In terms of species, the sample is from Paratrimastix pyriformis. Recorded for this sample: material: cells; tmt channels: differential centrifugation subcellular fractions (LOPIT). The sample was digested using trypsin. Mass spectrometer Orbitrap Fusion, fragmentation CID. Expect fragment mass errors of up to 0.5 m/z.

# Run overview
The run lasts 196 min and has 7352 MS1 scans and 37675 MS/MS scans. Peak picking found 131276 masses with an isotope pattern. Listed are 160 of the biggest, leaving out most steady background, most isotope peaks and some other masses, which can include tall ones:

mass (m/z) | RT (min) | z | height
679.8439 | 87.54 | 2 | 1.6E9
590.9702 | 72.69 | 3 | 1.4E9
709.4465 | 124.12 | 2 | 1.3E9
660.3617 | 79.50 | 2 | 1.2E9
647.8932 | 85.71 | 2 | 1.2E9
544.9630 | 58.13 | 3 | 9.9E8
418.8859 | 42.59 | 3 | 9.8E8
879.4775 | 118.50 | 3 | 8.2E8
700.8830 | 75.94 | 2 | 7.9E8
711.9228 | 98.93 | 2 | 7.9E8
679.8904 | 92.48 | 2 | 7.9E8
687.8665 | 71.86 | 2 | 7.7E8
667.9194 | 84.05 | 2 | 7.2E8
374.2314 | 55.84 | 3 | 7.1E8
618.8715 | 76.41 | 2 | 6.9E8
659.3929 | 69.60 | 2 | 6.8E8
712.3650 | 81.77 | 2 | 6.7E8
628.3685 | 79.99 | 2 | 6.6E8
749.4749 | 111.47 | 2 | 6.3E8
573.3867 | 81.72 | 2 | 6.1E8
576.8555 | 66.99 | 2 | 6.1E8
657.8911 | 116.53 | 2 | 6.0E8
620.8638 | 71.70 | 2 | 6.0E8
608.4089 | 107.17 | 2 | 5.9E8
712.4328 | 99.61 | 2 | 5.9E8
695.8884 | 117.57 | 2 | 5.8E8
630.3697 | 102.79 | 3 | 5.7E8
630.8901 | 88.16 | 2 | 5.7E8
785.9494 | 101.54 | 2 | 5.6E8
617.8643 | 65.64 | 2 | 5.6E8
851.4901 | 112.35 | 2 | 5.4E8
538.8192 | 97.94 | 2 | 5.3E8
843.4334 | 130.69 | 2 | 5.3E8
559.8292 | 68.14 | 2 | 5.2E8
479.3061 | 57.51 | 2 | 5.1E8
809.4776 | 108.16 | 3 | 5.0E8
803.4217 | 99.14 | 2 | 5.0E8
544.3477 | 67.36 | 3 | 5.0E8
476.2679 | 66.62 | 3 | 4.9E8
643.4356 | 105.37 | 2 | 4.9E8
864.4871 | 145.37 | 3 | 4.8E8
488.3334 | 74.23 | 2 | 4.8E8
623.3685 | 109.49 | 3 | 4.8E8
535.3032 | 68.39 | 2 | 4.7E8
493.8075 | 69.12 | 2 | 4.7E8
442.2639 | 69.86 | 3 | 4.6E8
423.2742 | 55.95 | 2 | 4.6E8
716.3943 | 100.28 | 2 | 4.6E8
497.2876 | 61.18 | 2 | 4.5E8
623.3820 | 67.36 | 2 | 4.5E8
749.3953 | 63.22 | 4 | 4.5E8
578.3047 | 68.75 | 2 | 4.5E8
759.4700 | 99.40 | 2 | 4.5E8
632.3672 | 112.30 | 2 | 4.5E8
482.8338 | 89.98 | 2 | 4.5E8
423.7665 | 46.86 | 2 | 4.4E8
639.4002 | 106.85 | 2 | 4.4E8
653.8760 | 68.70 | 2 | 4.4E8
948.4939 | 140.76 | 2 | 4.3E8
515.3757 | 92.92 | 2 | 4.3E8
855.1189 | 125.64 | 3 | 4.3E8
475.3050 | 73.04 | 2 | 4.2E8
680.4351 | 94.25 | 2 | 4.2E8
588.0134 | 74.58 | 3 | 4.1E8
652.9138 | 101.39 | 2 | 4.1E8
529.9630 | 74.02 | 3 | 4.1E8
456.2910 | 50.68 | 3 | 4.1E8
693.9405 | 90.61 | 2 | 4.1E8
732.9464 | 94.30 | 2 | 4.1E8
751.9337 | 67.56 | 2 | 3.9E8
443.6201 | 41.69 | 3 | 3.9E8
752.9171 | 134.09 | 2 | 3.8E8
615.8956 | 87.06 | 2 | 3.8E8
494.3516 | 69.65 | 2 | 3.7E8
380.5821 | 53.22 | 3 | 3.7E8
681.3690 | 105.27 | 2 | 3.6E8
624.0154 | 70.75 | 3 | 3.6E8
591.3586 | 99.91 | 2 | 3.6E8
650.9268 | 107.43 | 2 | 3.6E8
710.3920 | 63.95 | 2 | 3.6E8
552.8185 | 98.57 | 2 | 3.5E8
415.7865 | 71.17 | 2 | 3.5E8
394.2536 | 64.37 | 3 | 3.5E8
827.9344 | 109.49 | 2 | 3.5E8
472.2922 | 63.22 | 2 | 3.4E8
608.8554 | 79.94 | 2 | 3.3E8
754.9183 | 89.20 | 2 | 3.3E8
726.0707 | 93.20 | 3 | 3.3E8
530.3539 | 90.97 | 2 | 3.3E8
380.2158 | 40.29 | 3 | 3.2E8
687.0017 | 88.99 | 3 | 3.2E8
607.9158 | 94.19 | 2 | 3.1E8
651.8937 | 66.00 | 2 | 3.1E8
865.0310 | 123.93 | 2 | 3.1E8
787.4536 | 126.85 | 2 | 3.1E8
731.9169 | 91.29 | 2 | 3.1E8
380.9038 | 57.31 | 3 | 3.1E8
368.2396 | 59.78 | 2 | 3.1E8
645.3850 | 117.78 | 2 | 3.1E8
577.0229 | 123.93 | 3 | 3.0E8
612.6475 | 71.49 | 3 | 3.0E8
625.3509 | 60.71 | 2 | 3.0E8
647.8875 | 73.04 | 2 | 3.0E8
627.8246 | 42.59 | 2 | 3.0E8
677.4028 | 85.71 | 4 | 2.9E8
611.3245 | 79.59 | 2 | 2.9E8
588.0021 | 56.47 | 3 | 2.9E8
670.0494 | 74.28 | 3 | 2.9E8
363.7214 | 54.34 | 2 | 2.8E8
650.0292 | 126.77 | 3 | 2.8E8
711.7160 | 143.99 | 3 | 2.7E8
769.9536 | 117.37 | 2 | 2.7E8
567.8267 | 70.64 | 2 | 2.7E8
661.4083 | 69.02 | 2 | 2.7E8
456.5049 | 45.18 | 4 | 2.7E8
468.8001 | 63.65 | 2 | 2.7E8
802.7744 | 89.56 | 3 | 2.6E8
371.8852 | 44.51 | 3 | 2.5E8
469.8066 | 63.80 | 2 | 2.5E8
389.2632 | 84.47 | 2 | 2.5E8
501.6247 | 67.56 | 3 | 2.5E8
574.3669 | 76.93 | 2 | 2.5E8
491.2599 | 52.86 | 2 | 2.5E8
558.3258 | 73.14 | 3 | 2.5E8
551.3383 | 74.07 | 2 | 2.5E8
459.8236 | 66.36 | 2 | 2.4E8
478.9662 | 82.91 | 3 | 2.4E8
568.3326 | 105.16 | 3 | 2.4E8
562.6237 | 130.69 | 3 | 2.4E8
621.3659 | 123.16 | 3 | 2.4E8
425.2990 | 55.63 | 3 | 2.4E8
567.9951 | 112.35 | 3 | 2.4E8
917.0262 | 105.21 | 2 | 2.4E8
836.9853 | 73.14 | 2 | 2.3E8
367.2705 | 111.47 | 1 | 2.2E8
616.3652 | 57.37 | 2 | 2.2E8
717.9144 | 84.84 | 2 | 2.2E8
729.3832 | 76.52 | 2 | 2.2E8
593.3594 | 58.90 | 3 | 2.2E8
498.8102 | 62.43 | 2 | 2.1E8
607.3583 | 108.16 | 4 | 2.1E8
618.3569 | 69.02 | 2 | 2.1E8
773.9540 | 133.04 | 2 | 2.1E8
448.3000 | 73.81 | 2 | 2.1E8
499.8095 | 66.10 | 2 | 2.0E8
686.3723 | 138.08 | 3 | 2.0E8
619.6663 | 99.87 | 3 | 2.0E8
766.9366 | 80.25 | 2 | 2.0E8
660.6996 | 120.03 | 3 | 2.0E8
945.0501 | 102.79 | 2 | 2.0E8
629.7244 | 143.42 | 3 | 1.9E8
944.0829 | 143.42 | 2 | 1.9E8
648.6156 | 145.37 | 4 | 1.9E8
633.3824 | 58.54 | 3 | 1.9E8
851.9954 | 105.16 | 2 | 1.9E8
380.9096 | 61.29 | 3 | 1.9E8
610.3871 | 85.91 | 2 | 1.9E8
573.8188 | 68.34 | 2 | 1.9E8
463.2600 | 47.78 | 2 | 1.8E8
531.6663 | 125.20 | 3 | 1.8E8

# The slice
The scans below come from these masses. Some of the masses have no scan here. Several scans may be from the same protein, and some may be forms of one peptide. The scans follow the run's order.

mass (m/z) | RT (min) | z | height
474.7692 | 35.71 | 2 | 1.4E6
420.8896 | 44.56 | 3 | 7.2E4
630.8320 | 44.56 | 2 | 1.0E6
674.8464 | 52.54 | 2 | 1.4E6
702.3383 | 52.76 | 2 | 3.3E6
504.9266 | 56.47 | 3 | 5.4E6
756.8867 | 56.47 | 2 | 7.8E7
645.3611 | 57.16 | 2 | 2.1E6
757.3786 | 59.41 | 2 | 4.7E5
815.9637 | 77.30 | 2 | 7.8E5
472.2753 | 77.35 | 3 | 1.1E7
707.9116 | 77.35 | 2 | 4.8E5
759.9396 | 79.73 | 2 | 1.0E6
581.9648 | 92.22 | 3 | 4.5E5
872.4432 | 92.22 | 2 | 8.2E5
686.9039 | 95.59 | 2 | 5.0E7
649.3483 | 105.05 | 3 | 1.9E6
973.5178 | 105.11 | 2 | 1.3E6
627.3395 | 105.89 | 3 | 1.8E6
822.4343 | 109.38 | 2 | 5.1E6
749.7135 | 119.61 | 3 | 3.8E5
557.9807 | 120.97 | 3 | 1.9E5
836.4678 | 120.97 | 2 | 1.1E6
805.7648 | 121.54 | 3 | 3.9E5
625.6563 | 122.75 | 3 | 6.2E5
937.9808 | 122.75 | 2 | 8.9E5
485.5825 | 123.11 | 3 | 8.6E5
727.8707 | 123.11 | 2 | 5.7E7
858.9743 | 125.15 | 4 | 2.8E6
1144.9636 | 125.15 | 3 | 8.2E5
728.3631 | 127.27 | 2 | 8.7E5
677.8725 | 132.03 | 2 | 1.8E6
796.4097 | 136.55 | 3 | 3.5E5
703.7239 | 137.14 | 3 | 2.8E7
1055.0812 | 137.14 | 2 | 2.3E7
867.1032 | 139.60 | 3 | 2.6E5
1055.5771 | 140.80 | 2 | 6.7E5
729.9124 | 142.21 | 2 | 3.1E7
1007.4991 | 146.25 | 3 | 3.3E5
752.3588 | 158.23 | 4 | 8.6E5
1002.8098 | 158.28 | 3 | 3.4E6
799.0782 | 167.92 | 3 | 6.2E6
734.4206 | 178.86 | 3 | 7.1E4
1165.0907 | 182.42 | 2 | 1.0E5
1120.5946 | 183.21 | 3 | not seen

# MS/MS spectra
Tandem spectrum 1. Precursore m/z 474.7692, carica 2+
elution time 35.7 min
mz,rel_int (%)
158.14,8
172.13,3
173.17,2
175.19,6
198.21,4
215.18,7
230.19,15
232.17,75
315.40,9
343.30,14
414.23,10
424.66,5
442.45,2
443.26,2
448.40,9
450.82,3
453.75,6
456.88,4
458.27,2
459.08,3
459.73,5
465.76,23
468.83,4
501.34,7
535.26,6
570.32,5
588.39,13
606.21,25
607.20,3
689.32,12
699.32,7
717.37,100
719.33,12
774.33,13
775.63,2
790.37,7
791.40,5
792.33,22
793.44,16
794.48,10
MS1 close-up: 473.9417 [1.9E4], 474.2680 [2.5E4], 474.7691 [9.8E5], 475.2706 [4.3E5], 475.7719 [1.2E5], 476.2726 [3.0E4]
Putative peptide: [TMT6plex]-IASSEGR
How sure: 0.99
Competing matches: n/a
Source protein: Nucleolin S homeolog (PAPYR_8034, A0ABQ8UBH7)
Assigned peaks: y1-17 at 158.14, y1 at 175.19, y2-17 at 215.18, y2 at 232.17, a1 at 315.40, b1 at 343.30, b2 at 414.23, y4 at 448.40, p-18^2+ at 465.76, b3 at 501.34, y5 at 535.26, b4-18 at 570.32, b4 at 588.39, y6 at 606.21, y6 isotope at 607.20, b5-18 at 699.32, b5 at 717.37, b6 at 774.33

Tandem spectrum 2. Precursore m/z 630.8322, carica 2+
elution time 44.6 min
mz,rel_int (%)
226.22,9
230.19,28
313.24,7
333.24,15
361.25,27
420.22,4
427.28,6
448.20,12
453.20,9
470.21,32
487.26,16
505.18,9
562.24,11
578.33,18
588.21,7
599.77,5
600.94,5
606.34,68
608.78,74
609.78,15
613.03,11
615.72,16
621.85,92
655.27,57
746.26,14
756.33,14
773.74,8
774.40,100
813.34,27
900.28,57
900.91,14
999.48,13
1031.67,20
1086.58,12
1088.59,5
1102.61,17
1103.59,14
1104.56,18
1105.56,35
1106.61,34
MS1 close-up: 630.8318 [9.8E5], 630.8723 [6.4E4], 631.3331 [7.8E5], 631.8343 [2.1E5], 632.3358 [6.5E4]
Putative peptide: [TMT6plex]-MSGTPAPQSR
How sure: 0.99
Competing matches: n/a
Source protein: Adaptor protein complex 1 (AP-1) (PAPYR_3422, A0ABQ8UMI6)
Assigned peaks: a1 at 333.24, b1 at 361.25, a2 at 420.22, b2 at 448.20, y4-17 at 470.21, y4 or b3-18 at 487.26, b3 at 505.18, a4 at 578.33, b4-18 at 588.21, b4 at 606.34, p-18^2+ at 621.85, y6 at 655.27, y7 or b6-18 at 756.33, b6 at 774.40, y8 at 813.34, y9 at 900.28, b8 at 999.48, b9 at 1086.58

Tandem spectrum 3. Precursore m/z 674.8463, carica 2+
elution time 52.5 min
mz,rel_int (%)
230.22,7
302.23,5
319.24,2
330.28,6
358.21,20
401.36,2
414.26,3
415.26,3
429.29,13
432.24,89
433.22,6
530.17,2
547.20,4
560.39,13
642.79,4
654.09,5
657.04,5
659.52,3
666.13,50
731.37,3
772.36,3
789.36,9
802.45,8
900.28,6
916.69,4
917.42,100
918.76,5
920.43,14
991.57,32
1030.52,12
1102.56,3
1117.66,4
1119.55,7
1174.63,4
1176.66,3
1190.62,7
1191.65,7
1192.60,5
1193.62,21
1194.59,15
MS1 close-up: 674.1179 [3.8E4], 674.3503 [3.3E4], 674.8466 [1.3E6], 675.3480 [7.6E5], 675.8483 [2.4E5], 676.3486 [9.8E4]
Putative peptide: [TMT6plex]-QAMNGADISGR
How sure: 0.99
Competing matches: n/a
Source protein: Nucleolin S homeolog (PAPYR_8034, A0ABQ8UBH7)
Assigned peaks: y3-17 at 302.23, y3 at 319.24, a1 at 330.28, b1 at 358.21, a2 at 401.36, y4-18 at 414.26, b2 at 429.29, y4 at 432.24, y4 isotope at 433.22, y5-17 at 530.17, y5 at 547.20, b3 at 560.39, p-18^2+ at 666.13, b5 at 731.37, y8-17 at 772.36, y8 at 789.36, b6 at 802.45, b7 at 917.42, y9 at 920.43, y10 at 991.57, b8 at 1030.52, b9 at 1117.66, b10 at 1174.63

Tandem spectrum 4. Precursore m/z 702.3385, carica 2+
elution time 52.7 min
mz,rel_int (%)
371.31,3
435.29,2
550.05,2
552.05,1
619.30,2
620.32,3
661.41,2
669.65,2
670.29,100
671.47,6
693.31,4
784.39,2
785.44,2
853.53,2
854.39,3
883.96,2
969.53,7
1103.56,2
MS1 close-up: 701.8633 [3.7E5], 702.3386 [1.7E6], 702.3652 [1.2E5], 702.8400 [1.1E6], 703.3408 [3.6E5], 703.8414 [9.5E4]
Putative peptide: [TMT6plex]-SYSASEDM[Oxidation]IR
How sure: 0.60
Competing matches: anything else (0.40)
Source protein: Nucleolin S homeolog (PAPYR_8034, A0ABQ8UBH7), if the peptide is right
Assigned peaks: y3 at 435.29, b4-18 at 620.32, y5-18 at 661.41, p-18^2+ at 693.31, b6 at 854.39, b7 at 969.53

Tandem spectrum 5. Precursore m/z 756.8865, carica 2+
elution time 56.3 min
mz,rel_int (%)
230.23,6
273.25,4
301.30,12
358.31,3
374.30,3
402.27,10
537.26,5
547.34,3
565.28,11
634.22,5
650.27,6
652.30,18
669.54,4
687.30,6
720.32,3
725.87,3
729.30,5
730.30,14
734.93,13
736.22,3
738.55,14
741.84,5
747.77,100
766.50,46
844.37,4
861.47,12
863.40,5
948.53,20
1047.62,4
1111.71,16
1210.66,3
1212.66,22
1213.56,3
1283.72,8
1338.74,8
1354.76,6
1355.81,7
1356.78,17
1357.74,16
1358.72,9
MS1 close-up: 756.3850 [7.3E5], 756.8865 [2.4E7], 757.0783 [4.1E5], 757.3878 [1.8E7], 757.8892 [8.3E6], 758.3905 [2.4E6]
Putative peptide: [TMT6plex]-ATYSNPPSYGAR
How sure: 0.99
Competing matches: n/a
Source protein: Aspartate aminotransferase (PAPYR_930, A0ABQ8UXL7)
Assigned peaks: a1 at 273.25, b1 at 301.30, b2 at 402.27, a3 at 537.26, b3-18 at 547.34, b3 at 565.28, y6 at 650.27, b4 at 652.30, y7-18 at 729.30, a5 at 738.55, p-18^2+ at 747.77, b5 at 766.50, y8 at 861.47, b6 at 863.40, y9 at 948.53, b8 at 1047.62, y10 at 1111.71, b9 at 1210.66, y11 at 1212.66, y11 isotope at 1213.56, b11 at 1338.74

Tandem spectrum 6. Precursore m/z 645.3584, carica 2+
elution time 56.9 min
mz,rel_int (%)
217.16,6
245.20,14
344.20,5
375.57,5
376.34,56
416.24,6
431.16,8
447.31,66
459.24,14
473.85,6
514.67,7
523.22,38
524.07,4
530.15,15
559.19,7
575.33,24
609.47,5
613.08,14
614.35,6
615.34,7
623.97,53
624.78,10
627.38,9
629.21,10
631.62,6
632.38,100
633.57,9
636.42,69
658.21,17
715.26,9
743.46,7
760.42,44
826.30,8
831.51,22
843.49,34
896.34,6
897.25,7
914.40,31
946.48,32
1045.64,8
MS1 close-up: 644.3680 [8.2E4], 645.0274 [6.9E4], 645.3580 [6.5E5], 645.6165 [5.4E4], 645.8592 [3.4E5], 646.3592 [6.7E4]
Putative peptide: LMVDAQGQAK[TMT6plex]
How sure: 0.99
Competing matches: n/a
Source protein: Nucleolin S homeolog (PAPYR_8034, A0ABQ8UBH7)
Assigned peaks: a2 at 217.16, b2 at 245.20, b3 at 344.20, y1 at 376.34, y6^2+ at 416.24, a4 at 431.16, y2 at 447.31, b4 at 459.24, y7^2+ at 473.85, y8^2+ at 523.22, b5 at 530.15, y3 at 575.33, y4-18 at 614.35, y4-17 at 615.34, y4 at 632.38, y4 isotope at 633.57, p-18^2+ at 636.42, b6 at 658.21, b7 at 715.26, y5-17 at 743.46, y5 at 760.42, b8-17 at 826.30, y6 at 831.51, b8 at 843.49, b9-18 at 896.34, b9 at 914.40, y7 at 946.48, y8 at 1045.64

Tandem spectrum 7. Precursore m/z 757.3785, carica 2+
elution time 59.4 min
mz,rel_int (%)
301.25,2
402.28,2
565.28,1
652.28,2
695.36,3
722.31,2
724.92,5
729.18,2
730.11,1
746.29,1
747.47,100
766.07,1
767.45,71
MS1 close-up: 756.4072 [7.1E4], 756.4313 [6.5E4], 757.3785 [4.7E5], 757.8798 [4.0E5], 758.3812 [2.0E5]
Putative peptide: [TMT6plex]-ATYSN[Deamidated]PPSYGAR
How sure: 0.90
Competing matches: n/a
Source protein: Aspartate aminotransferase (PAPYR_930, A0ABQ8UXL7)
Assigned peaks: b4 at 652.28, y7-18 at 729.18, y7-18 isotope at 730.11, y7 at 747.47, b5 at 767.45

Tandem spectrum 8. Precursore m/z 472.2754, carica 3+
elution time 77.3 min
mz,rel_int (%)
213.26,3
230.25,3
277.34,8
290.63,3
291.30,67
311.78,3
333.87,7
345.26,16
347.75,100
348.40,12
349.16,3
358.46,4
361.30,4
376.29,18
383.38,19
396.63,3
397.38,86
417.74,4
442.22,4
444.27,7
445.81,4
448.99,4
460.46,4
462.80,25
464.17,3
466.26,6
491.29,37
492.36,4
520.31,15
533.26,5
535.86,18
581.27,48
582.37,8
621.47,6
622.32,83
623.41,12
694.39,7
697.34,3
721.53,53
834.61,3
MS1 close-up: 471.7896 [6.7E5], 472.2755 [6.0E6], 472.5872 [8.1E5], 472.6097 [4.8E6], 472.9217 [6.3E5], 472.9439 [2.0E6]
Putative peptide: [TMT6plex]-DVHIVMDK[TMT6plex]
How sure: 0.99
Competing matches: n/a
Source protein: Nucleolin S homeolog (PAPYR_8034, A0ABQ8UBH7)
Assigned peaks: b3^2+ at 291.30, y3^2+ at 311.78, b1 at 345.26, b4^2+ at 347.75, y4^2+ at 361.30, y1 at 376.29, b5^2+ at 397.38, y5^2+ at 417.74, b2 at 444.27, b6^2+ at 462.80, y2 at 491.29, y2 isotope at 492.36, b7^2+ at 520.31, y7^2+ at 535.86, b3 at 581.27, b3 isotope at 582.37, y3 at 622.32, y3 isotope at 623.41, b4 at 694.39, y4 at 721.53, y5 at 834.61

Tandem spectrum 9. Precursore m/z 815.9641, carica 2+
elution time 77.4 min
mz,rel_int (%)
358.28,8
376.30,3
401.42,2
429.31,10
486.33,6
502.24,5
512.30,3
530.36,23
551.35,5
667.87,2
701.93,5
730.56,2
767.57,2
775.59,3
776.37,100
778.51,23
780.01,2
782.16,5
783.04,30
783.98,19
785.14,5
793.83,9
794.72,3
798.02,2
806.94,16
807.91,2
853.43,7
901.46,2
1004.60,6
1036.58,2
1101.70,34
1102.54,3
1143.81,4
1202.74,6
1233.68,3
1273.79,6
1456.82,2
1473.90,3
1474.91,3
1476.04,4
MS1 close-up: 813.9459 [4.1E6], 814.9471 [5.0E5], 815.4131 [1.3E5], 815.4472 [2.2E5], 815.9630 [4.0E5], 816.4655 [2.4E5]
Putative peptide: [TMT6plex]-QATPPEPGTFK[TMT6plex]
How sure: 0.99
Competing matches: n/a
Source protein: SNF2 N-terminal domain-containing protein (PAPYR_5835, A0ABQ8UGS4)
Assigned peaks: b1 at 358.28, y1 at 376.30, a2 at 401.42, b2 at 429.31, b3-18 at 512.30, b3 at 530.36, y8^2+ at 551.35, y5 at 778.51, p-18^2+ at 806.94, b6 at 853.43, y7 at 1004.60, y8 at 1101.70, y8 isotope at 1102.54, y9 at 1202.74, y10 at 1273.79

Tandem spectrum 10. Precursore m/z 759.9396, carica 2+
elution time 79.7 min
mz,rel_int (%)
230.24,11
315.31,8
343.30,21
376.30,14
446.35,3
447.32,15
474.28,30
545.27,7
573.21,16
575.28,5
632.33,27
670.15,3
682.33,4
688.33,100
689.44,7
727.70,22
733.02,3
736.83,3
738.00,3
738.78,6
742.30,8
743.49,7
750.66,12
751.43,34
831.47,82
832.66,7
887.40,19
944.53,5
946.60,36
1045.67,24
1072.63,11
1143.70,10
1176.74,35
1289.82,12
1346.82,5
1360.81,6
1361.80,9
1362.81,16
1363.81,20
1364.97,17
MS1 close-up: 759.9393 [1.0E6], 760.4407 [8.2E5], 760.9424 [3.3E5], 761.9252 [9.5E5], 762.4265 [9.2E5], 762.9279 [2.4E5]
Against scan 6, the neutral mass is about 229.16 Da heavier. Recurring here: scan 6's y1, y2, y3, y4, y6, y7 and y8. Moved by the same mass: that scan's b2 to 474.28, b3 to 573.21, b4 to 688.33, b6 to 887.40, b7 to 944.53.
Putative peptide: [TMT6plex]-LMVDAQGQAK[TMT6plex]
How sure: 0.99
Competing matches: n/a
Source protein: Nucleolin S homeolog (PAPYR_8034, A0ABQ8UBH7)
Assigned peaks: a1 at 315.31, b1 at 343.30, y1 at 376.30, a2 at 446.35, y2 at 447.32, b2 at 474.28, a3 at 545.27, b3 at 573.21, y3 at 575.28, y4 at 632.33, b4-18 at 670.15, b4 at 688.33, b4 isotope at 689.44, p-18^2+ at 751.43, y6 at 831.47, y6 isotope at 832.66, b6 at 887.40, b7 at 944.53, y7 at 946.60, y8 at 1045.67, b8 at 1072.63, b9 at 1143.70, y9 at 1176.74

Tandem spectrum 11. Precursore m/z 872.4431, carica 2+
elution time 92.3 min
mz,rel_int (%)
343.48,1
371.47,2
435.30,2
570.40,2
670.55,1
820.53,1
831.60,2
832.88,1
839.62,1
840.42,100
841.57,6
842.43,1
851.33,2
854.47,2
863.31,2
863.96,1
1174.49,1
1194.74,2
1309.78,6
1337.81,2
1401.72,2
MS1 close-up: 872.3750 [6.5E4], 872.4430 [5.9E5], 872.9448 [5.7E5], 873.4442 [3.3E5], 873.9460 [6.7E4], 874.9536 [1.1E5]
Putative peptide: [TMT6plex]-IGGLSYSASEDM[Oxidation]IR
How sure: 0.90
Competing matches: n/a
Source protein: Nucleolin S homeolog (PAPYR_8034, A0ABQ8UBH7)
Assigned peaks: y3 at 435.30, p-18^2+ at 863.31, b10 at 1194.74, b11 at 1309.78, y13 at 1401.72

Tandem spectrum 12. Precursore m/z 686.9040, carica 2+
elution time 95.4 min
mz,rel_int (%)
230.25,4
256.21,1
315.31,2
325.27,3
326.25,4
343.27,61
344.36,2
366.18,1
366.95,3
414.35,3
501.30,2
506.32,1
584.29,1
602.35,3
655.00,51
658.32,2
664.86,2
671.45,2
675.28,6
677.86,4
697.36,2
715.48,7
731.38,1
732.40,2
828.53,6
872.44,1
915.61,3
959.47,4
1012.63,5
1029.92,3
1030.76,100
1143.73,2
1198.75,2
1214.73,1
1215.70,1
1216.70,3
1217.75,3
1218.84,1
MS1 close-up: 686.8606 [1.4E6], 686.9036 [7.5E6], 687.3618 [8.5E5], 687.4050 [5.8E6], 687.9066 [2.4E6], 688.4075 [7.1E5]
Putative peptide: [TMT6plex]-IASTILSDPAR
How sure: 0.99
Competing matches: n/a
Source protein: Aspartate aminotransferase (PAPYR_930, A0ABQ8UXL7)
Assigned peaks: a1 at 315.31, y3-18 at 325.27, y3-17 at 326.25, y3 or b1 at 343.27, b2 at 414.35, b3 at 501.30, b4 at 602.35, p-18^2+ at 677.86, b5 at 715.48, b6 at 828.53, b7 at 915.61, y9 at 959.47, y10 or b8 at 1030.76, b10 at 1198.75

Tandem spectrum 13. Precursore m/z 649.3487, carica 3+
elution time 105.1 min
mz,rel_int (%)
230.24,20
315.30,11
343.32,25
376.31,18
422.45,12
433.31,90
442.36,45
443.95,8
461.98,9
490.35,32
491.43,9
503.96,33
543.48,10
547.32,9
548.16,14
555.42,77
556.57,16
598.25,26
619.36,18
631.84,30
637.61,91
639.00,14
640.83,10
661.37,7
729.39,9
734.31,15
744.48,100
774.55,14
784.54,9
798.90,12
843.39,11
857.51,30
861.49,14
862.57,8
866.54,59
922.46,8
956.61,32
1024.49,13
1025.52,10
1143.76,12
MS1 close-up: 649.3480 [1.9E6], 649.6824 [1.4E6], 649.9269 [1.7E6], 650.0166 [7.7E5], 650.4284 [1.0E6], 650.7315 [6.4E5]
Putative peptide: [TMT6plex]-FIGNLSYSTDENK[TMT6plex]
How sure: 0.90
Competing matches: n/a
Source protein: Nucleolin S homeolog (PAPYR_8034, A0ABQ8UBH7)
Assigned peaks: y1 at 376.31, b6-18^2+ at 422.45, y6^2+ at 461.98, y2 or b2 at 490.35, b7-18^2+ at 503.96, y7^2+ at 543.48, b3 at 547.32, y3 at 619.36, b4 at 661.37, y4 at 734.31, b5 at 774.55, b6 at 861.49, b6 isotope at 862.57, y6 at 922.46, b7 at 1024.49, b7 isotope at 1025.52

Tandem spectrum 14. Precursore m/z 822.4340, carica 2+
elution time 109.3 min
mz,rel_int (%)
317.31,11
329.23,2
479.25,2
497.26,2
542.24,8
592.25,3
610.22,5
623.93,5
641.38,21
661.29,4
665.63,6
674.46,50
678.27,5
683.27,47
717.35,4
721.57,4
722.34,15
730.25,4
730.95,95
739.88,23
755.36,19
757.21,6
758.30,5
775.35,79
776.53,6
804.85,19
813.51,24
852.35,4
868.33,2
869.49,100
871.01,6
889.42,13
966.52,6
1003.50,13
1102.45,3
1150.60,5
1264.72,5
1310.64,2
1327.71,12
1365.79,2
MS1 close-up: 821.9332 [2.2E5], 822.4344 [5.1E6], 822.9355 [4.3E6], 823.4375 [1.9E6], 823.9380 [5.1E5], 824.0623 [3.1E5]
Putative peptide: [TMT6plex]-SPQVNNPPSNTLF
How sure: 0.99
Competing matches: n/a
Source protein: Nucleolin S homeolog (PAPYR_8034, A0ABQ8UBH7)
Assigned peaks: b1 at 317.31, b3 at 542.24, b4 at 641.38, y6-17 at 661.29, y6 at 678.27, b5 at 755.36, y7 at 775.35, y7 isotope at 776.53, p-18^2+ at 813.51, b6-17 at 852.35, b6 at 869.49, y8 at 889.42, b7 at 966.52, y9 at 1003.50, y10 at 1102.45, b9 at 1150.60, b10 at 1264.72, y12-17 at 1310.64, y12 at 1327.71, b11 at 1365.79

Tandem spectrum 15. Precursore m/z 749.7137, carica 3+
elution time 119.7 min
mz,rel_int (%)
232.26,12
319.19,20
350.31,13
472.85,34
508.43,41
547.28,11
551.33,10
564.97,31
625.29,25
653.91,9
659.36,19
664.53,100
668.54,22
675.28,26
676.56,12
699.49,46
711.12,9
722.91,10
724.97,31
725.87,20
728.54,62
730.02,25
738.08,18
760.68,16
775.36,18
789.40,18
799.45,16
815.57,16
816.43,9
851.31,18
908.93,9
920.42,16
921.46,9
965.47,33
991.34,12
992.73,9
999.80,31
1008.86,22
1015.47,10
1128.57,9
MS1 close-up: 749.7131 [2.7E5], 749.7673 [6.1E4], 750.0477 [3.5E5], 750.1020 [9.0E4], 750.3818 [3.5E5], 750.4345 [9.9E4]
Compared with scan 3, the neutral mass is about 898.44 Da heavier. The peaks in common include that scan's y3, y5, y8, y9 and y10.
Putative peptide: [TMT6plex]-TVEDAQAALQAMNGADISGR
How sure: 0.90
Competing matches: n/a
Source protein: Nucleolin S homeolog (PAPYR_8034, A0ABQ8UBH7)
Assigned peaks: y2 at 232.26, y3 at 319.19, b7^2+ at 472.85, b8^2+ at 508.43, y5 at 547.28, y11-18^2+ at 551.33, b9^2+ at 564.97, b11^2+ at 664.53, y7 at 675.28, b12^2+ at 730.02, y8 at 789.40, b14^2+ at 815.57, b15^2+ at 851.31, y9 at 920.42, y9 isotope at 921.46, b17^2+ at 965.47, y10 at 991.34, b18-18^2+ at 999.80, b18^2+ at 1008.86, b8 at 1015.47, b9 at 1128.57

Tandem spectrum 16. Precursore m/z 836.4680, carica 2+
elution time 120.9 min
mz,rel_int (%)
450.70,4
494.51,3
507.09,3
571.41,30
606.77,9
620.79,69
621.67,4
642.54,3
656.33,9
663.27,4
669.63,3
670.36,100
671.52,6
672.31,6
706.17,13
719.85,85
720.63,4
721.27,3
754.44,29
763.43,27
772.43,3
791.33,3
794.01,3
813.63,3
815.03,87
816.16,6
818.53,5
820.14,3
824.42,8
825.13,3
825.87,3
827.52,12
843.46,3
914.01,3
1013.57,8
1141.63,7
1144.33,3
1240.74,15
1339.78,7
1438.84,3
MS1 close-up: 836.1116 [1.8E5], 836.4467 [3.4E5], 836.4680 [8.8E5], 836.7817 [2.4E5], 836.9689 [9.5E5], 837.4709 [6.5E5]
Putative peptide: [TMT6plex]-LFTDHGLQVVVSQ
How sure: 0.99
Competing matches: n/a
Source protein: Aspartate aminotransferase (PAPYR_930, A0ABQ8UXL7)
Assigned peaks: b8^2+ at 571.41, b9^2+ at 620.79, y12-18^2+ at 656.33, b10^2+ at 670.36, b11^2+ at 719.85, y7-18 at 754.44, b12^2+ at 763.43, y7 at 772.43, p-18^2+ at 827.52, b5 at 843.46, b7 at 1013.57, b8 at 1141.63, b9 at 1240.74, b10 at 1339.78, b11 at 1438.84

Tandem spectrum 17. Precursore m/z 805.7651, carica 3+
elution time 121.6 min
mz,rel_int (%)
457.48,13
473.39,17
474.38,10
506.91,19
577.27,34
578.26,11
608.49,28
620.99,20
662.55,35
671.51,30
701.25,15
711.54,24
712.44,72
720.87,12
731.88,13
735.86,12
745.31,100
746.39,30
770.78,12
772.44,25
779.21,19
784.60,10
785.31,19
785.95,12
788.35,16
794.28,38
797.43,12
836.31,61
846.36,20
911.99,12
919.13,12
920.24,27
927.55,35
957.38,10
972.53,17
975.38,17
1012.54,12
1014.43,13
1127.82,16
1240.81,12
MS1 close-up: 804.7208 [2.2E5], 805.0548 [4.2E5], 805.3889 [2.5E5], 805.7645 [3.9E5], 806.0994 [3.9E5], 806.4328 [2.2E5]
Putative peptide: [TMT6plex]-QSALANVVDITVETPAPGM[Oxidation]TR
How sure: 0.90
Competing matches: n/a
Source protein: histone acetyltransferase (PAPYR_1805, A0ABQ8URD5)
Assigned peaks: b8^2+ at 506.91, y5 at 577.27, y5 isotope at 578.26, b10^2+ at 620.99, b11-18^2+ at 662.55, b11^2+ at 671.51, b12^2+ at 720.87, y7 at 745.31, y7 isotope at 746.39, b13^2+ at 785.31, b6-17 at 797.43, b14^2+ at 836.31, y8 at 846.36, b16^2+ at 920.24, y9-18 at 957.38, y9 at 975.38, b8 at 1012.54, b10 at 1240.81

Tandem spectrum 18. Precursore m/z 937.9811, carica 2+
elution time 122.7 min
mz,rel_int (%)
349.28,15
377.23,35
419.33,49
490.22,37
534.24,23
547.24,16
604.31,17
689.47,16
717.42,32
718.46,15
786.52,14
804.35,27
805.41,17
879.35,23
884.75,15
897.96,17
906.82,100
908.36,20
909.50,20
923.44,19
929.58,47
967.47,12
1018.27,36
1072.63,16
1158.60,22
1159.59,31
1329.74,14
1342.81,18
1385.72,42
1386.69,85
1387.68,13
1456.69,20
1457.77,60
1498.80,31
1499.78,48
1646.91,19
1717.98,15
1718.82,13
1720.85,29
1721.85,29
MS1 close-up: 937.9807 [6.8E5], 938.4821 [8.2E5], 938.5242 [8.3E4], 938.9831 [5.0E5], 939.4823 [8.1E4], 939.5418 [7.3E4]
Putative peptide: [TMT6plex]-FIGGLSYSASEDMIR
How sure: 0.99
Competing matches: n/a
Source protein: Nucleolin S homeolog (PAPYR_8034, A0ABQ8UBH7)
Assigned peaks: a1 at 349.28, b1 at 377.23, y3 at 419.33, b2 at 490.22, y4 at 534.24, b3 at 547.24, b4 at 604.31, a5 at 689.47, b5 at 717.42, b5 isotope at 718.46, b6-18 at 786.52, b6 or y7-17 at 804.35, y8 at 908.36, b7 at 967.47, y10 at 1158.60, y13 at 1385.72, b12 at 1456.69, y14 at 1498.80

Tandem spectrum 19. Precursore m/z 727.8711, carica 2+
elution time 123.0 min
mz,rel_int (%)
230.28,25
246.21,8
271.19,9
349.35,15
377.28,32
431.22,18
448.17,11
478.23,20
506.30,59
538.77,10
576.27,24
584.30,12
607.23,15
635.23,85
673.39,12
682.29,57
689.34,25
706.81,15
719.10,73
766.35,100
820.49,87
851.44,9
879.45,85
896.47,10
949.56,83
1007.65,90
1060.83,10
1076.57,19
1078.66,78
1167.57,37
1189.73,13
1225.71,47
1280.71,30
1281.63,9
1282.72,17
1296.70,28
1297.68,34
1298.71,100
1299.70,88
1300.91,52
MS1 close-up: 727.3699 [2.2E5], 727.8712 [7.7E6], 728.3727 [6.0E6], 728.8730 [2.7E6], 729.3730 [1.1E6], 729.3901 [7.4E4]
Putative peptide: [TMT6plex]-FEEMLQC[Carbamidomethyl]LR
How sure: 0.99
Competing matches: n/a
Source protein: Aspartate aminotransferase (PAPYR_930, A0ABQ8UXL7)
Assigned peaks: y2-17 at 271.19, a1 at 349.35, b1 at 377.28, y3-17 at 431.22, y3 at 448.17, a2 at 478.23, b2 at 506.30, y4 at 576.27, a3 at 607.23, b3 at 635.23, y5 at 689.34, p-18^2+ at 719.10, b4 at 766.35, y6 at 820.49, a5 at 851.44, b5 at 879.45, y7 at 949.56, b6 at 1007.65, y8 at 1078.66, b7 at 1167.57, b8 at 1280.71, b8 isotope at 1281.63

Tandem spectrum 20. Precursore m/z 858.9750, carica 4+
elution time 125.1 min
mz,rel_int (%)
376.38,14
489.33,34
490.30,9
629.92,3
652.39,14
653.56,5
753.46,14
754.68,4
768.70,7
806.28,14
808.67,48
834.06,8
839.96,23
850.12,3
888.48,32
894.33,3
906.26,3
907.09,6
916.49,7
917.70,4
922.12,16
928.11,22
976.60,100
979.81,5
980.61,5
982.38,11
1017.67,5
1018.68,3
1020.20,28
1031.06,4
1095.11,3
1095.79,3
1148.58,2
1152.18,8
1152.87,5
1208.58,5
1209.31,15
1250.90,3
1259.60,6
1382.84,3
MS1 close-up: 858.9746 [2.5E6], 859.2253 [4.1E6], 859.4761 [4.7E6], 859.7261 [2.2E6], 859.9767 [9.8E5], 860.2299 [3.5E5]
Putative peptide: [TMT6plex]-VVEEEESQVK[TMT6plex]PVFTEGGITYTYIK[TMT6plex]
How sure: 0.99
Competing matches: n/a
Source protein: Adaptor protein complex 1 (AP-1) (PAPYR_3422, A0ABQ8UMI6)
Assigned peaks: y1 at 376.38, y2 at 489.33, y2 isotope at 490.30, y3 at 652.39, y3 isotope at 653.56, y4 at 753.46, b10^2+ at 808.67, y6 at 1017.67, y6 isotope at 1018.68, b14^2+ at 1031.06, b15^2+ at 1095.11, b17^2+ at 1152.18, b18^2+ at 1208.58

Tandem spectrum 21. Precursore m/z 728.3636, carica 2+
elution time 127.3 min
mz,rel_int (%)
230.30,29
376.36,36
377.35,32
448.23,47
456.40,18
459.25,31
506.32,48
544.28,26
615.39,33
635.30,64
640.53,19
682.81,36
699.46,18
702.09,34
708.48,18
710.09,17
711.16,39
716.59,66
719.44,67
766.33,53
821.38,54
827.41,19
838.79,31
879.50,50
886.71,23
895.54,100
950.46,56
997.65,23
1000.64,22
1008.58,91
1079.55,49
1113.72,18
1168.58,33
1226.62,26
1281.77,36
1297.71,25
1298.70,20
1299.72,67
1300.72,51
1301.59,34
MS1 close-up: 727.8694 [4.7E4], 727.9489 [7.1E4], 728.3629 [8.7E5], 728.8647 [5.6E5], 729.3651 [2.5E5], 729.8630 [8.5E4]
Against scan 19, the neutral mass is about 0.99 Da heavier. Recurring here: that scan's b2, b3, b4, b5 and y3.
Putative peptide: [TMT6plex]-FEEMLQ[Deamidated]C[Carbamidomethyl]LR
How sure: 0.99
Competing matches: n/a
Source protein: Aspartate aminotransferase (PAPYR_930, A0ABQ8UXL7)
Assigned peaks: y3 at 448.23, b2 at 506.32, b3 at 635.30, p-18^2+ at 719.44, b4 at 766.33, y6 at 821.38, b5 at 879.50, y7 at 950.46, b6 at 1008.58, y8 at 1079.55, b7 at 1168.58, b8 at 1281.77

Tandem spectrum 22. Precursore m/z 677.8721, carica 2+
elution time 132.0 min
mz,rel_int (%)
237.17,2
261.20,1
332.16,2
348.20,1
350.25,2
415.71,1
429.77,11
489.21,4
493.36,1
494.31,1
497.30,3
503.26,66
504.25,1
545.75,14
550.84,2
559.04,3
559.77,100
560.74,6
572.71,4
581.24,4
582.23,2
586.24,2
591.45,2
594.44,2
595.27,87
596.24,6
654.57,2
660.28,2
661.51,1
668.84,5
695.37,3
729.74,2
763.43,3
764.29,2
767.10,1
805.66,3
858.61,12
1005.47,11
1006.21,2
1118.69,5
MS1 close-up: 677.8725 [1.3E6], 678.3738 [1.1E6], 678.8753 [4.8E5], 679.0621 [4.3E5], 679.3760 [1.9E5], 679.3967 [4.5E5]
Putative peptide: [TMT6plex]-HTNLYFLAF
How sure: 0.99
Competing matches: n/a
Source protein: Adaptor protein complex 1 (AP-1) (PAPYR_3422, A0ABQ8UMI6)
Assigned peaks: y2 at 237.17, y3 at 350.25, b5^2+ at 429.77, y4 at 497.30, b6^2+ at 503.26, b7^2+ at 559.77, b8^2+ at 595.27, y5 at 660.28, p-18^2+ at 668.84, b4 at 695.37, b5 at 858.61, b6 at 1005.47, b7 at 1118.69

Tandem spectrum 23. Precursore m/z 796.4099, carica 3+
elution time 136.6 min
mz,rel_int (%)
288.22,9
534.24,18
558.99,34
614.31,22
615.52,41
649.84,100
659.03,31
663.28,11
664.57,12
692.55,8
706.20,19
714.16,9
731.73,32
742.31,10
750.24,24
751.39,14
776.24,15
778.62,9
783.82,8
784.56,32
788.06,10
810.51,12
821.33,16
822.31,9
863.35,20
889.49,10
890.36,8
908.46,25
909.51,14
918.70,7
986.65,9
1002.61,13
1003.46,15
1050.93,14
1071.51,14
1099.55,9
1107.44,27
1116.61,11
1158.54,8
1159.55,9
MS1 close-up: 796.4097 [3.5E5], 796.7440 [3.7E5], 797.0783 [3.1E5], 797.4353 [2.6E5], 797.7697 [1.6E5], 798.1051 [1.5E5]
Relative to scan 18, this peptide measures about 512.26 Da heavier. Recurring here: scan 18's y4, y8 and y10. Moved by the same mass: scan 18's b1 to 889.49 (b6 here), b2 to 1002.61 (b7 here), b4 to 1116.61 (b9 here).
Putative peptide: [TMT6plex]-PSNTLFIGGLSYSASEDMIR
How sure: 0.99
Competing matches: n/a
Source protein: Nucleolin S homeolog (PAPYR_8034, A0ABQ8UBH7)
Assigned peaks: y2 at 288.22, y4 at 534.24, b9^2+ at 558.99, b10^2+ at 615.52, b11-18^2+ at 649.84, b11^2+ at 659.03, y5 at 663.28, b12-18^2+ at 731.73, b5 at 742.31, y6 at 750.24, y6 isotope at 751.39, b13^2+ at 783.82, b14-18^2+ at 810.51, y7 at 821.33, y7 isotope at 822.31, b15^2+ at 863.35, b6 at 889.49, y8 at 908.46, y8 isotope at 909.51, b16-18^2+ at 918.70, b7 at 1002.61, b18^2+ at 1050.93, y9 at 1071.51, b9-17 at 1099.55, b19^2+ at 1107.44, b9 at 1116.61, y10 at 1158.54

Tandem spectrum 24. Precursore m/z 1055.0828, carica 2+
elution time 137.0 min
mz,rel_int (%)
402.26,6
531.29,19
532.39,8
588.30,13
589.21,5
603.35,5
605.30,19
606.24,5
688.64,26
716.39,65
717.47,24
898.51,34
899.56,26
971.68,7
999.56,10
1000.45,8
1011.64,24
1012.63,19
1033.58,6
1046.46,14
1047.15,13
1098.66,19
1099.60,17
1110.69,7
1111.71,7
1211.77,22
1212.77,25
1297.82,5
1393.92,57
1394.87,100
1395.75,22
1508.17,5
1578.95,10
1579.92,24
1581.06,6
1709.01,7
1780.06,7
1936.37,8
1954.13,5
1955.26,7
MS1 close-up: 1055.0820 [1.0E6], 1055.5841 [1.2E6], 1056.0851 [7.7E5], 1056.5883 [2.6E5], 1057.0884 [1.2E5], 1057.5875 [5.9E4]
Putative peptide: [TMT6plex]-TAEGQPWVLPVVAEVER
How sure: 0.99
Competing matches: n/a
Source protein: Aspartate aminotransferase (PAPYR_930, A0ABQ8UXL7)
Assigned peaks: b2 at 402.26, b3 at 531.29, b4 at 588.30, b4 isotope at 589.21, y5 at 603.35, y12-18^2+ at 688.64, b5 at 716.39, b5 isotope at 717.47, y8 at 898.51, y8 isotope at 899.56, a7 at 971.68, b7 at 999.56, b7 isotope at 1000.45, y9 at 1011.64, y9 isotope at 1012.63, p-18^2+ at 1046.46, b8 at 1098.66, y10 at 1110.69, b9 at 1211.77, y12 at 1393.92, y14 at 1578.95

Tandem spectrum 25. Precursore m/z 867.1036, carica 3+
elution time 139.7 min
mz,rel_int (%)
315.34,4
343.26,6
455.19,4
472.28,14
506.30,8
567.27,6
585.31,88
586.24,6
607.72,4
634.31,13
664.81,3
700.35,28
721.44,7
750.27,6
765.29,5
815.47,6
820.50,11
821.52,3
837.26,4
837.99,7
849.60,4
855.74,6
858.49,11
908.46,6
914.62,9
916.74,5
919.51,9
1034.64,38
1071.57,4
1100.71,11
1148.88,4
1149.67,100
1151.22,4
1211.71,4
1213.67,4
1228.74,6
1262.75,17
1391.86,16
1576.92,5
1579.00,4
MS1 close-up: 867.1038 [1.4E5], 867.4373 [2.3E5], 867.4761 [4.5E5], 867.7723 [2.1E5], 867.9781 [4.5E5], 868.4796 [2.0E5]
Putative peptide: [TMT6plex]-N[Deamidated]PPSNTLFIGGLSYSASEDMIR
How sure: 0.20
Competing matches: [TMT6plex]-NPPSN[Deamidated]TLFIGGLSYSASEDMIR (0.15); anything else (0.65)
Positional isomers that this scan does not fully resolve.
Source protein: Nucleolin S homeolog (PAPYR_8034, A0ABQ8UBH7), if the peptide is right
Assigned peaks (first sequence): b12^2+ at 721.44, y6 at 750.27, y8 at 908.46, y9 at 1071.57

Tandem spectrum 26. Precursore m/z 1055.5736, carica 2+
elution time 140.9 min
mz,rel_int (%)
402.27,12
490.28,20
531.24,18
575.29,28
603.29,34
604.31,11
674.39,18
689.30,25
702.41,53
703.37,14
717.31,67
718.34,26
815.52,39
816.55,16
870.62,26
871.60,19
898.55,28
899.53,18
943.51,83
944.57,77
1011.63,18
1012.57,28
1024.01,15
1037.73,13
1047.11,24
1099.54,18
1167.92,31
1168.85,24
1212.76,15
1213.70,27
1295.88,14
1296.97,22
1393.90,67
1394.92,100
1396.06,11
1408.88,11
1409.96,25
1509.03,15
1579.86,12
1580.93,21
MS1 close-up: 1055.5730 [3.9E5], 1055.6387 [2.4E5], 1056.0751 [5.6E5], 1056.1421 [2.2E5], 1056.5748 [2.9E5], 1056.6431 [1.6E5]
Against scan 24, the neutral mass is about 0.98 Da heavier. Recurring here: that scan's b2, b3, y5, y8, y9 and y12.
Putative peptide: [TMT6plex]-TAEGQ[Deamidated]PWVLPVVAEVER
How sure: 0.95
Competing matches: n/a
Source protein: Aspartate aminotransferase (PAPYR_930, A0ABQ8UXL7)
Assigned peaks: b2 at 402.27, b3 at 531.24, y5 at 603.29, y5 isotope at 604.31, a5 at 689.30, y6 at 702.41, y6 isotope at 703.37, b5 at 717.31, b5 isotope at 718.34, y8 at 898.55, y8 isotope at 899.53, y9 at 1011.63, b8 at 1099.54, b9 at 1212.76, y12 at 1393.90, b11 at 1408.88, y14 at 1579.86

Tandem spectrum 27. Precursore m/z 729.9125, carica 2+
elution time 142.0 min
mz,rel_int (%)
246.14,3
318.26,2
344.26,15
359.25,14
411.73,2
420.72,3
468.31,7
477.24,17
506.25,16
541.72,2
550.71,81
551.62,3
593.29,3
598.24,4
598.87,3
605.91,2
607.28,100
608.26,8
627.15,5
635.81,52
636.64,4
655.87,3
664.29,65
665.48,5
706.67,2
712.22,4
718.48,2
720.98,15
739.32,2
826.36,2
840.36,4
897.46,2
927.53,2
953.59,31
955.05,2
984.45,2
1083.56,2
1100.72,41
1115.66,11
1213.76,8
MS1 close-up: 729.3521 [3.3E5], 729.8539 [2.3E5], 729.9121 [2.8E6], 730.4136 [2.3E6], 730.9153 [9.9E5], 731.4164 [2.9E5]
Putative peptide: [TMT6plex]-NPPSNTLFIGGL
How sure: 0.99
Competing matches: n/a
Source protein: Nucleolin S homeolog (PAPYR_8034, A0ABQ8UBH7)
Assigned peaks: y3 at 246.14, b1 at 344.26, y4 at 359.25, y5 at 506.25, b4-18 at 607.28, b4-18 isotope at 608.26, p-18^2+ at 720.98, b5 at 739.32, b6 at 840.36, b7 at 953.59, b8-17 at 1083.56, b8 at 1100.72, y11 at 1115.66, b9 at 1213.76

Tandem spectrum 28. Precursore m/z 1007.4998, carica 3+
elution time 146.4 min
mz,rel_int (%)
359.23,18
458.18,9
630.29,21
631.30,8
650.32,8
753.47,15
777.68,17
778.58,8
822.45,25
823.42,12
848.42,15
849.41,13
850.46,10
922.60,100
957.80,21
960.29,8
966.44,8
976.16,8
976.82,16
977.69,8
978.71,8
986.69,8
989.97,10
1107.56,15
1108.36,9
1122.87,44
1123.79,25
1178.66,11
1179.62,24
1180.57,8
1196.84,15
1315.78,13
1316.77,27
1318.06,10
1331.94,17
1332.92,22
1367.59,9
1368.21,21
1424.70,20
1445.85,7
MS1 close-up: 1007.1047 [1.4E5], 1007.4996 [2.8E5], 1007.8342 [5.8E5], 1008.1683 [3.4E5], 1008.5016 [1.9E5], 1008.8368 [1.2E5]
Putative peptide: [TMT6plex]-GFGYVSFQTVEQAQAAMQAM[Oxidation]N[Deamidated]GVAIR
How sure: 0.80
Competing matches: anything else (0.20)
Source protein: Nucleolin S homeolog (PAPYR_8034, A0ABQ8UBH7), if the peptide is right
Assigned peaks: y3 at 359.23, y4 at 458.18, y6 at 630.29, y6 isotope at 631.30, b5 at 753.47, y7 at 777.68, y7 isotope at 778.58, b13^2+ or b6-18 at 822.45, y8 at 848.42, b16^2+ at 957.80, y10 at 1107.56, y10 isotope at 1108.36, b19^2+ at 1122.87, y11 at 1178.66, b10 at 1315.78, b23^2+ at 1331.94, y25^2+ or b24^2+ at 1367.59

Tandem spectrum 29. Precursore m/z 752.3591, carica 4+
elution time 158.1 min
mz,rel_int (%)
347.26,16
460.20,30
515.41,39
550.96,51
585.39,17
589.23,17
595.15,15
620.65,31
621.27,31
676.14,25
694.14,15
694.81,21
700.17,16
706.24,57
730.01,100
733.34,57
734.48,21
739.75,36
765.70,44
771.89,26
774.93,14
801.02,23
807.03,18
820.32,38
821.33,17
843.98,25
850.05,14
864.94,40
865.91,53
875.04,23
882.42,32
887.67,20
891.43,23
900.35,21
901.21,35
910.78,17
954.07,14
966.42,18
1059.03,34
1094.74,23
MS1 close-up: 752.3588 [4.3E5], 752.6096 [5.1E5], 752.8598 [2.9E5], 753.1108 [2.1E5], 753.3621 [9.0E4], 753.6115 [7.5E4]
Putative peptide: [TMT6plex]-GFGYVEFASAEAAQAAMNAASGSEIDGR
How sure: 0.90
Competing matches: n/a
Source protein: Nucleolin S homeolog (PAPYR_8034, A0ABQ8UBH7)
Assigned peaks: y3 at 347.26, y4 at 460.20, b7^2+ at 515.41, y5 at 589.23, y7 at 733.34, y7 isotope at 734.48, y15^2+ at 739.75, y16^2+ at 774.93, y8 at 820.32, y8 isotope at 821.33, b15^2+ at 864.94, y18^2+ at 875.04, b6 at 882.42, y9 at 891.43, b16^2+ at 900.35, y19^2+ at 910.78, y20^2+ at 954.07, b17^2+ at 966.42

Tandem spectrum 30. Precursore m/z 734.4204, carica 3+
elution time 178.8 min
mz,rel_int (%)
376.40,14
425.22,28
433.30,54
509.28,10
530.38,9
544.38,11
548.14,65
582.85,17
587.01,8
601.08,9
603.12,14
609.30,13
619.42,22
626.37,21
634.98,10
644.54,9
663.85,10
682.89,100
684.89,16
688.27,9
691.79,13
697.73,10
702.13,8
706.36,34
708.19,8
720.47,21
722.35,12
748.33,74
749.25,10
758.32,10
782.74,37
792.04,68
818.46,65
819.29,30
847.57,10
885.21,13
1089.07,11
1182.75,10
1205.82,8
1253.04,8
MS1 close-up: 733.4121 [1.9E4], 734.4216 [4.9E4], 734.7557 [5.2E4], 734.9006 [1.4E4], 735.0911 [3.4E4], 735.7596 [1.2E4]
Putative peptide: [TMT6plex]-YDLVLTTFSILSADGK[TMT6plex]
How sure: 0.99
Competing matches: n/a
Source protein: SNF2 N-terminal domain-containing protein (PAPYR_5835, A0ABQ8UGS4)
Assigned peaks: y1 at 376.40, y2 at 433.30, y3-18 at 530.38, y3 at 548.14, b8-18^2+ at 582.85, y4 at 619.42, b10-18^2+ at 682.89, y11^2+ at 684.89, b10^2+ at 691.79, y5 at 706.36, b4 at 720.47, b11^2+ at 748.33, b12^2+ at 792.04, b13-18^2+ at 818.46, y14^2+ at 847.57, b14^2+ at 885.21, b8 at 1182.75

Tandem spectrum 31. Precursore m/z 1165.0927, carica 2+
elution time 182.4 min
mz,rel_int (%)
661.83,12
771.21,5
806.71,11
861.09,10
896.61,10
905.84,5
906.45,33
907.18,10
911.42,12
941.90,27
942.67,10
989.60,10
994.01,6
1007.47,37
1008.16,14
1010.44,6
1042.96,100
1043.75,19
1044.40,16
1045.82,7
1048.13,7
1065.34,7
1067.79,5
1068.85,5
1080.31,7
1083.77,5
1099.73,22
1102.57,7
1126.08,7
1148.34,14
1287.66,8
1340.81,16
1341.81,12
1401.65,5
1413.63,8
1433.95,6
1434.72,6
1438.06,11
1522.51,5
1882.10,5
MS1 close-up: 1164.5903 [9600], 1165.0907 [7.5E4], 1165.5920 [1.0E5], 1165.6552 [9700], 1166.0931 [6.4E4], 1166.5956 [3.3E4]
Putative peptide: [TMT6plex]-GFGYIEFPTVEAAQAAMALN
How sure: 0.60
Competing matches: anything else (0.40)
Source protein: Nucleolin S homeolog (PAPYR_8034, A0ABQ8UBH7), if the peptide is right
Assigned peaks: b6 at 896.61, y10 at 989.60, b10 at 1340.81, b10 isotope at 1341.81, y14 at 1433.95, b16 at 1882.10

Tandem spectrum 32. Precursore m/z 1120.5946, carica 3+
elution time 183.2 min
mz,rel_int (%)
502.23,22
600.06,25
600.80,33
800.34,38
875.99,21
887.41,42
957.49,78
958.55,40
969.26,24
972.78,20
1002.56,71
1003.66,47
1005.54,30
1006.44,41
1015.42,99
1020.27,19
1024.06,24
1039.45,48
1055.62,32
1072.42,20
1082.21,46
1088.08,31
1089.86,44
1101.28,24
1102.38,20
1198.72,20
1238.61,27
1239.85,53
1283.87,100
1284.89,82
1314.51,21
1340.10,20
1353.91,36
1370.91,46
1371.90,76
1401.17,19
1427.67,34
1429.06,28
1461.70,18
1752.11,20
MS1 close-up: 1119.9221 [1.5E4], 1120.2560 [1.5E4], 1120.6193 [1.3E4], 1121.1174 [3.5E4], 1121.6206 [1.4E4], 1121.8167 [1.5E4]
Putative peptide: no confident match

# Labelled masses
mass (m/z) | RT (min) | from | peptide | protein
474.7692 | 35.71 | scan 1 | [TMT6plex]-IASSEGR | Nucleolin S homeolog (A0ABQ8UBH7)
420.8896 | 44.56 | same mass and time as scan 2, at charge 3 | [TMT6plex]-MSGTPAPQSR | Adaptor protein complex 1 (AP-1) (A0ABQ8UMI6)
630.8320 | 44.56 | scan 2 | [TMT6plex]-MSGTPAPQSR | Adaptor protein complex 1 (AP-1) (A0ABQ8UMI6)
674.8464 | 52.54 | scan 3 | [TMT6plex]-QAMNGADISGR | Nucleolin S homeolog (A0ABQ8UBH7)
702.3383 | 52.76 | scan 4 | [TMT6plex]-SYSASEDM[Oxidation]IR (uncertain) | Nucleolin S homeolog (A0ABQ8UBH7), if the peptide is right
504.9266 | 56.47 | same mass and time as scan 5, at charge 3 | [TMT6plex]-ATYSNPPSYGAR | Aspartate aminotransferase (A0ABQ8UXL7)
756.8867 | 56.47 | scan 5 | [TMT6plex]-ATYSNPPSYGAR | Aspartate aminotransferase (A0ABQ8UXL7)
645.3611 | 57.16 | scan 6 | LMVDAQGQAK[TMT6plex] | Nucleolin S homeolog (A0ABQ8UBH7)
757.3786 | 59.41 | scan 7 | [TMT6plex]-ATYSN[Deamidated]PPSYGAR | Aspartate aminotransferase (A0ABQ8UXL7)
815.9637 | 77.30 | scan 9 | [TMT6plex]-QATPPEPGTFK[TMT6plex] | SNF2 N-terminal domain-containing protein (A0ABQ8UGS4)
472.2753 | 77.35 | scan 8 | [TMT6plex]-DVHIVMDK[TMT6plex] | Nucleolin S homeolog (A0ABQ8UBH7)
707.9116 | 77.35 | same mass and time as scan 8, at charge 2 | [TMT6plex]-DVHIVMDK[TMT6plex] | Nucleolin S homeolog (A0ABQ8UBH7)
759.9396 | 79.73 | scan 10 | [TMT6plex]-LMVDAQGQAK[TMT6plex] | Nucleolin S homeolog (A0ABQ8UBH7)
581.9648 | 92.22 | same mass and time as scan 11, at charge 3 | [TMT6plex]-IGGLSYSASEDM[Oxidation]IR | Nucleolin S homeolog (A0ABQ8UBH7)
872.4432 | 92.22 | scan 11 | [TMT6plex]-IGGLSYSASEDM[Oxidation]IR | Nucleolin S homeolog (A0ABQ8UBH7)
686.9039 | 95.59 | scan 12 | [TMT6plex]-IASTILSDPAR | Aspartate aminotransferase (A0ABQ8UXL7)
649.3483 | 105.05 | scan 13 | [TMT6plex]-FIGNLSYSTDENK[TMT6plex] | Nucleolin S homeolog (A0ABQ8UBH7)
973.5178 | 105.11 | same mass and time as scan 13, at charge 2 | [TMT6plex]-FIGNLSYSTDENK[TMT6plex] | Nucleolin S homeolog (A0ABQ8UBH7)
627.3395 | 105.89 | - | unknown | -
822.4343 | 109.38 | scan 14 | [TMT6plex]-SPQVNNPPSNTLF | Nucleolin S homeolog (A0ABQ8UBH7)
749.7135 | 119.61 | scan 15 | [TMT6plex]-TVEDAQAALQAMNGADISGR | Nucleolin S homeolog (A0ABQ8UBH7)
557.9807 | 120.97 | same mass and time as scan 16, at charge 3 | [TMT6plex]-LFTDHGLQVVVSQ | Aspartate aminotransferase (A0ABQ8UXL7)
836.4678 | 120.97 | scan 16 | [TMT6plex]-LFTDHGLQVVVSQ | Aspartate aminotransferase (A0ABQ8UXL7)
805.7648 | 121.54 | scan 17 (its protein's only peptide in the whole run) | [TMT6plex]-QSALANVVDITVETPAPGM[Oxidation]TR | histone acetyltransferase (A0ABQ8URD5) (rests on one peptide)
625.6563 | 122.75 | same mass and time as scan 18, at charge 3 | [TMT6plex]-FIGGLSYSASEDMIR | Nucleolin S homeolog (A0ABQ8UBH7)
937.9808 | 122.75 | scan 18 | [TMT6plex]-FIGGLSYSASEDMIR | Nucleolin S homeolog (A0ABQ8UBH7)
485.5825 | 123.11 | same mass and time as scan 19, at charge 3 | [TMT6plex]-FEEMLQC[Carbamidomethyl]LR | Aspartate aminotransferase (A0ABQ8UXL7)
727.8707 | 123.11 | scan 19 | [TMT6plex]-FEEMLQC[Carbamidomethyl]LR | Aspartate aminotransferase (A0ABQ8UXL7)
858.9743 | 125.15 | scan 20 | [TMT6plex]-VVEEEESQVK[TMT6plex]PVFTEGGITYTYIK[TMT6plex] | Adaptor protein complex 1 (AP-1) (A0ABQ8UMI6)
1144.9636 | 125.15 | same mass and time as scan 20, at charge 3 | [TMT6plex]-VVEEEESQVK[TMT6plex]PVFTEGGITYTYIK[TMT6plex] | Adaptor protein complex 1 (AP-1) (A0ABQ8UMI6)
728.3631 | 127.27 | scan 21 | [TMT6plex]-FEEMLQ[Deamidated]C[Carbamidomethyl]LR | Aspartate aminotransferase (A0ABQ8UXL7)
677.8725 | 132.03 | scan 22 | [TMT6plex]-HTNLYFLAF | Adaptor protein complex 1 (AP-1) (A0ABQ8UMI6)
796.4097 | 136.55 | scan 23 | [TMT6plex]-PSNTLFIGGLSYSASEDMIR | Nucleolin S homeolog (A0ABQ8UBH7)
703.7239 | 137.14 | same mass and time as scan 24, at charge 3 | [TMT6plex]-TAEGQPWVLPVVAEVER | Aspartate aminotransferase (A0ABQ8UXL7)
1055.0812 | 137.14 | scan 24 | [TMT6plex]-TAEGQPWVLPVVAEVER | Aspartate aminotransferase (A0ABQ8UXL7)
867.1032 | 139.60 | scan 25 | [TMT6plex]-N[Deamidated]PPSNTLFIGGLSYSASEDMIR (only a guess) | Nucleolin S homeolog (A0ABQ8UBH7), if the peptide is right
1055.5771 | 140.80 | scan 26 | [TMT6plex]-TAEGQ[Deamidated]PWVLPVVAEVER | Aspartate aminotransferase (A0ABQ8UXL7)
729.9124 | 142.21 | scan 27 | [TMT6plex]-NPPSNTLFIGGL | Nucleolin S homeolog (A0ABQ8UBH7)
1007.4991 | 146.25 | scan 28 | [TMT6plex]-GFGYVSFQTVEQAQAAMQAM[Oxidation]N[Deamidated]GVAIR (uncertain) | Nucleolin S homeolog (A0ABQ8UBH7), if the peptide is right
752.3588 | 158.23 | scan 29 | [TMT6plex]-GFGYVEFASAEAAQAAMNAASGSEIDGR | Nucleolin S homeolog (A0ABQ8UBH7)
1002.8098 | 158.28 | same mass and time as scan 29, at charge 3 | [TMT6plex]-GFGYVEFASAEAAQAAMNAASGSEIDGR | Nucleolin S homeolog (A0ABQ8UBH7)
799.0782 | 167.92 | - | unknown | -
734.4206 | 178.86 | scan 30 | [TMT6plex]-YDLVLTTFSILSADGK[TMT6plex] | SNF2 N-terminal domain-containing protein (A0ABQ8UGS4)
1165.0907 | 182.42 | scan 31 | [TMT6plex]-GFGYIEFPTVEAAQAAMALN (uncertain) | Nucleolin S homeolog (A0ABQ8UBH7), if the peptide is right
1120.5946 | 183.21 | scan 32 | unknown | -

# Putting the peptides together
- Scans 1, 3, 6, 8, 10, 11, 13, 14, 15, 18, 23, 27 and 29: 12 peptides of Nucleolin S homeolog (PAPYR_8034, A0ABQ8UBH7). These scans cover residues 175-187, 200-206, 209-236, 253-265, 311-330, 354-375, 389-398 and 484-491 of its 562 residues. Scans 4, 25, 28 and 31 may belong here too.
- Scans 2, 20 and 22: 3 peptides of Adaptor protein complex 1 (AP-1) (PAPYR_3422, A0ABQ8UMI6). These scans cover residues 37-69 and 449-458 of its 474 residues.
- Scans 5, 7, 12, 16, 19, 21, 24 and 26: 5 peptides of Aspartate aminotransferase (PAPYR_930, A0ABQ8UXL7). These scans cover residues 55-71, 170-178, 243-255 and 294-316 of its 416 residues.
- Scans 9 and 30: 2 peptides of SNF2 N-terminal domain-containing protein (PAPYR_5835, A0ABQ8UGS4). These scans cover residues 606-616 and 1007-1022 of its 1322 residues.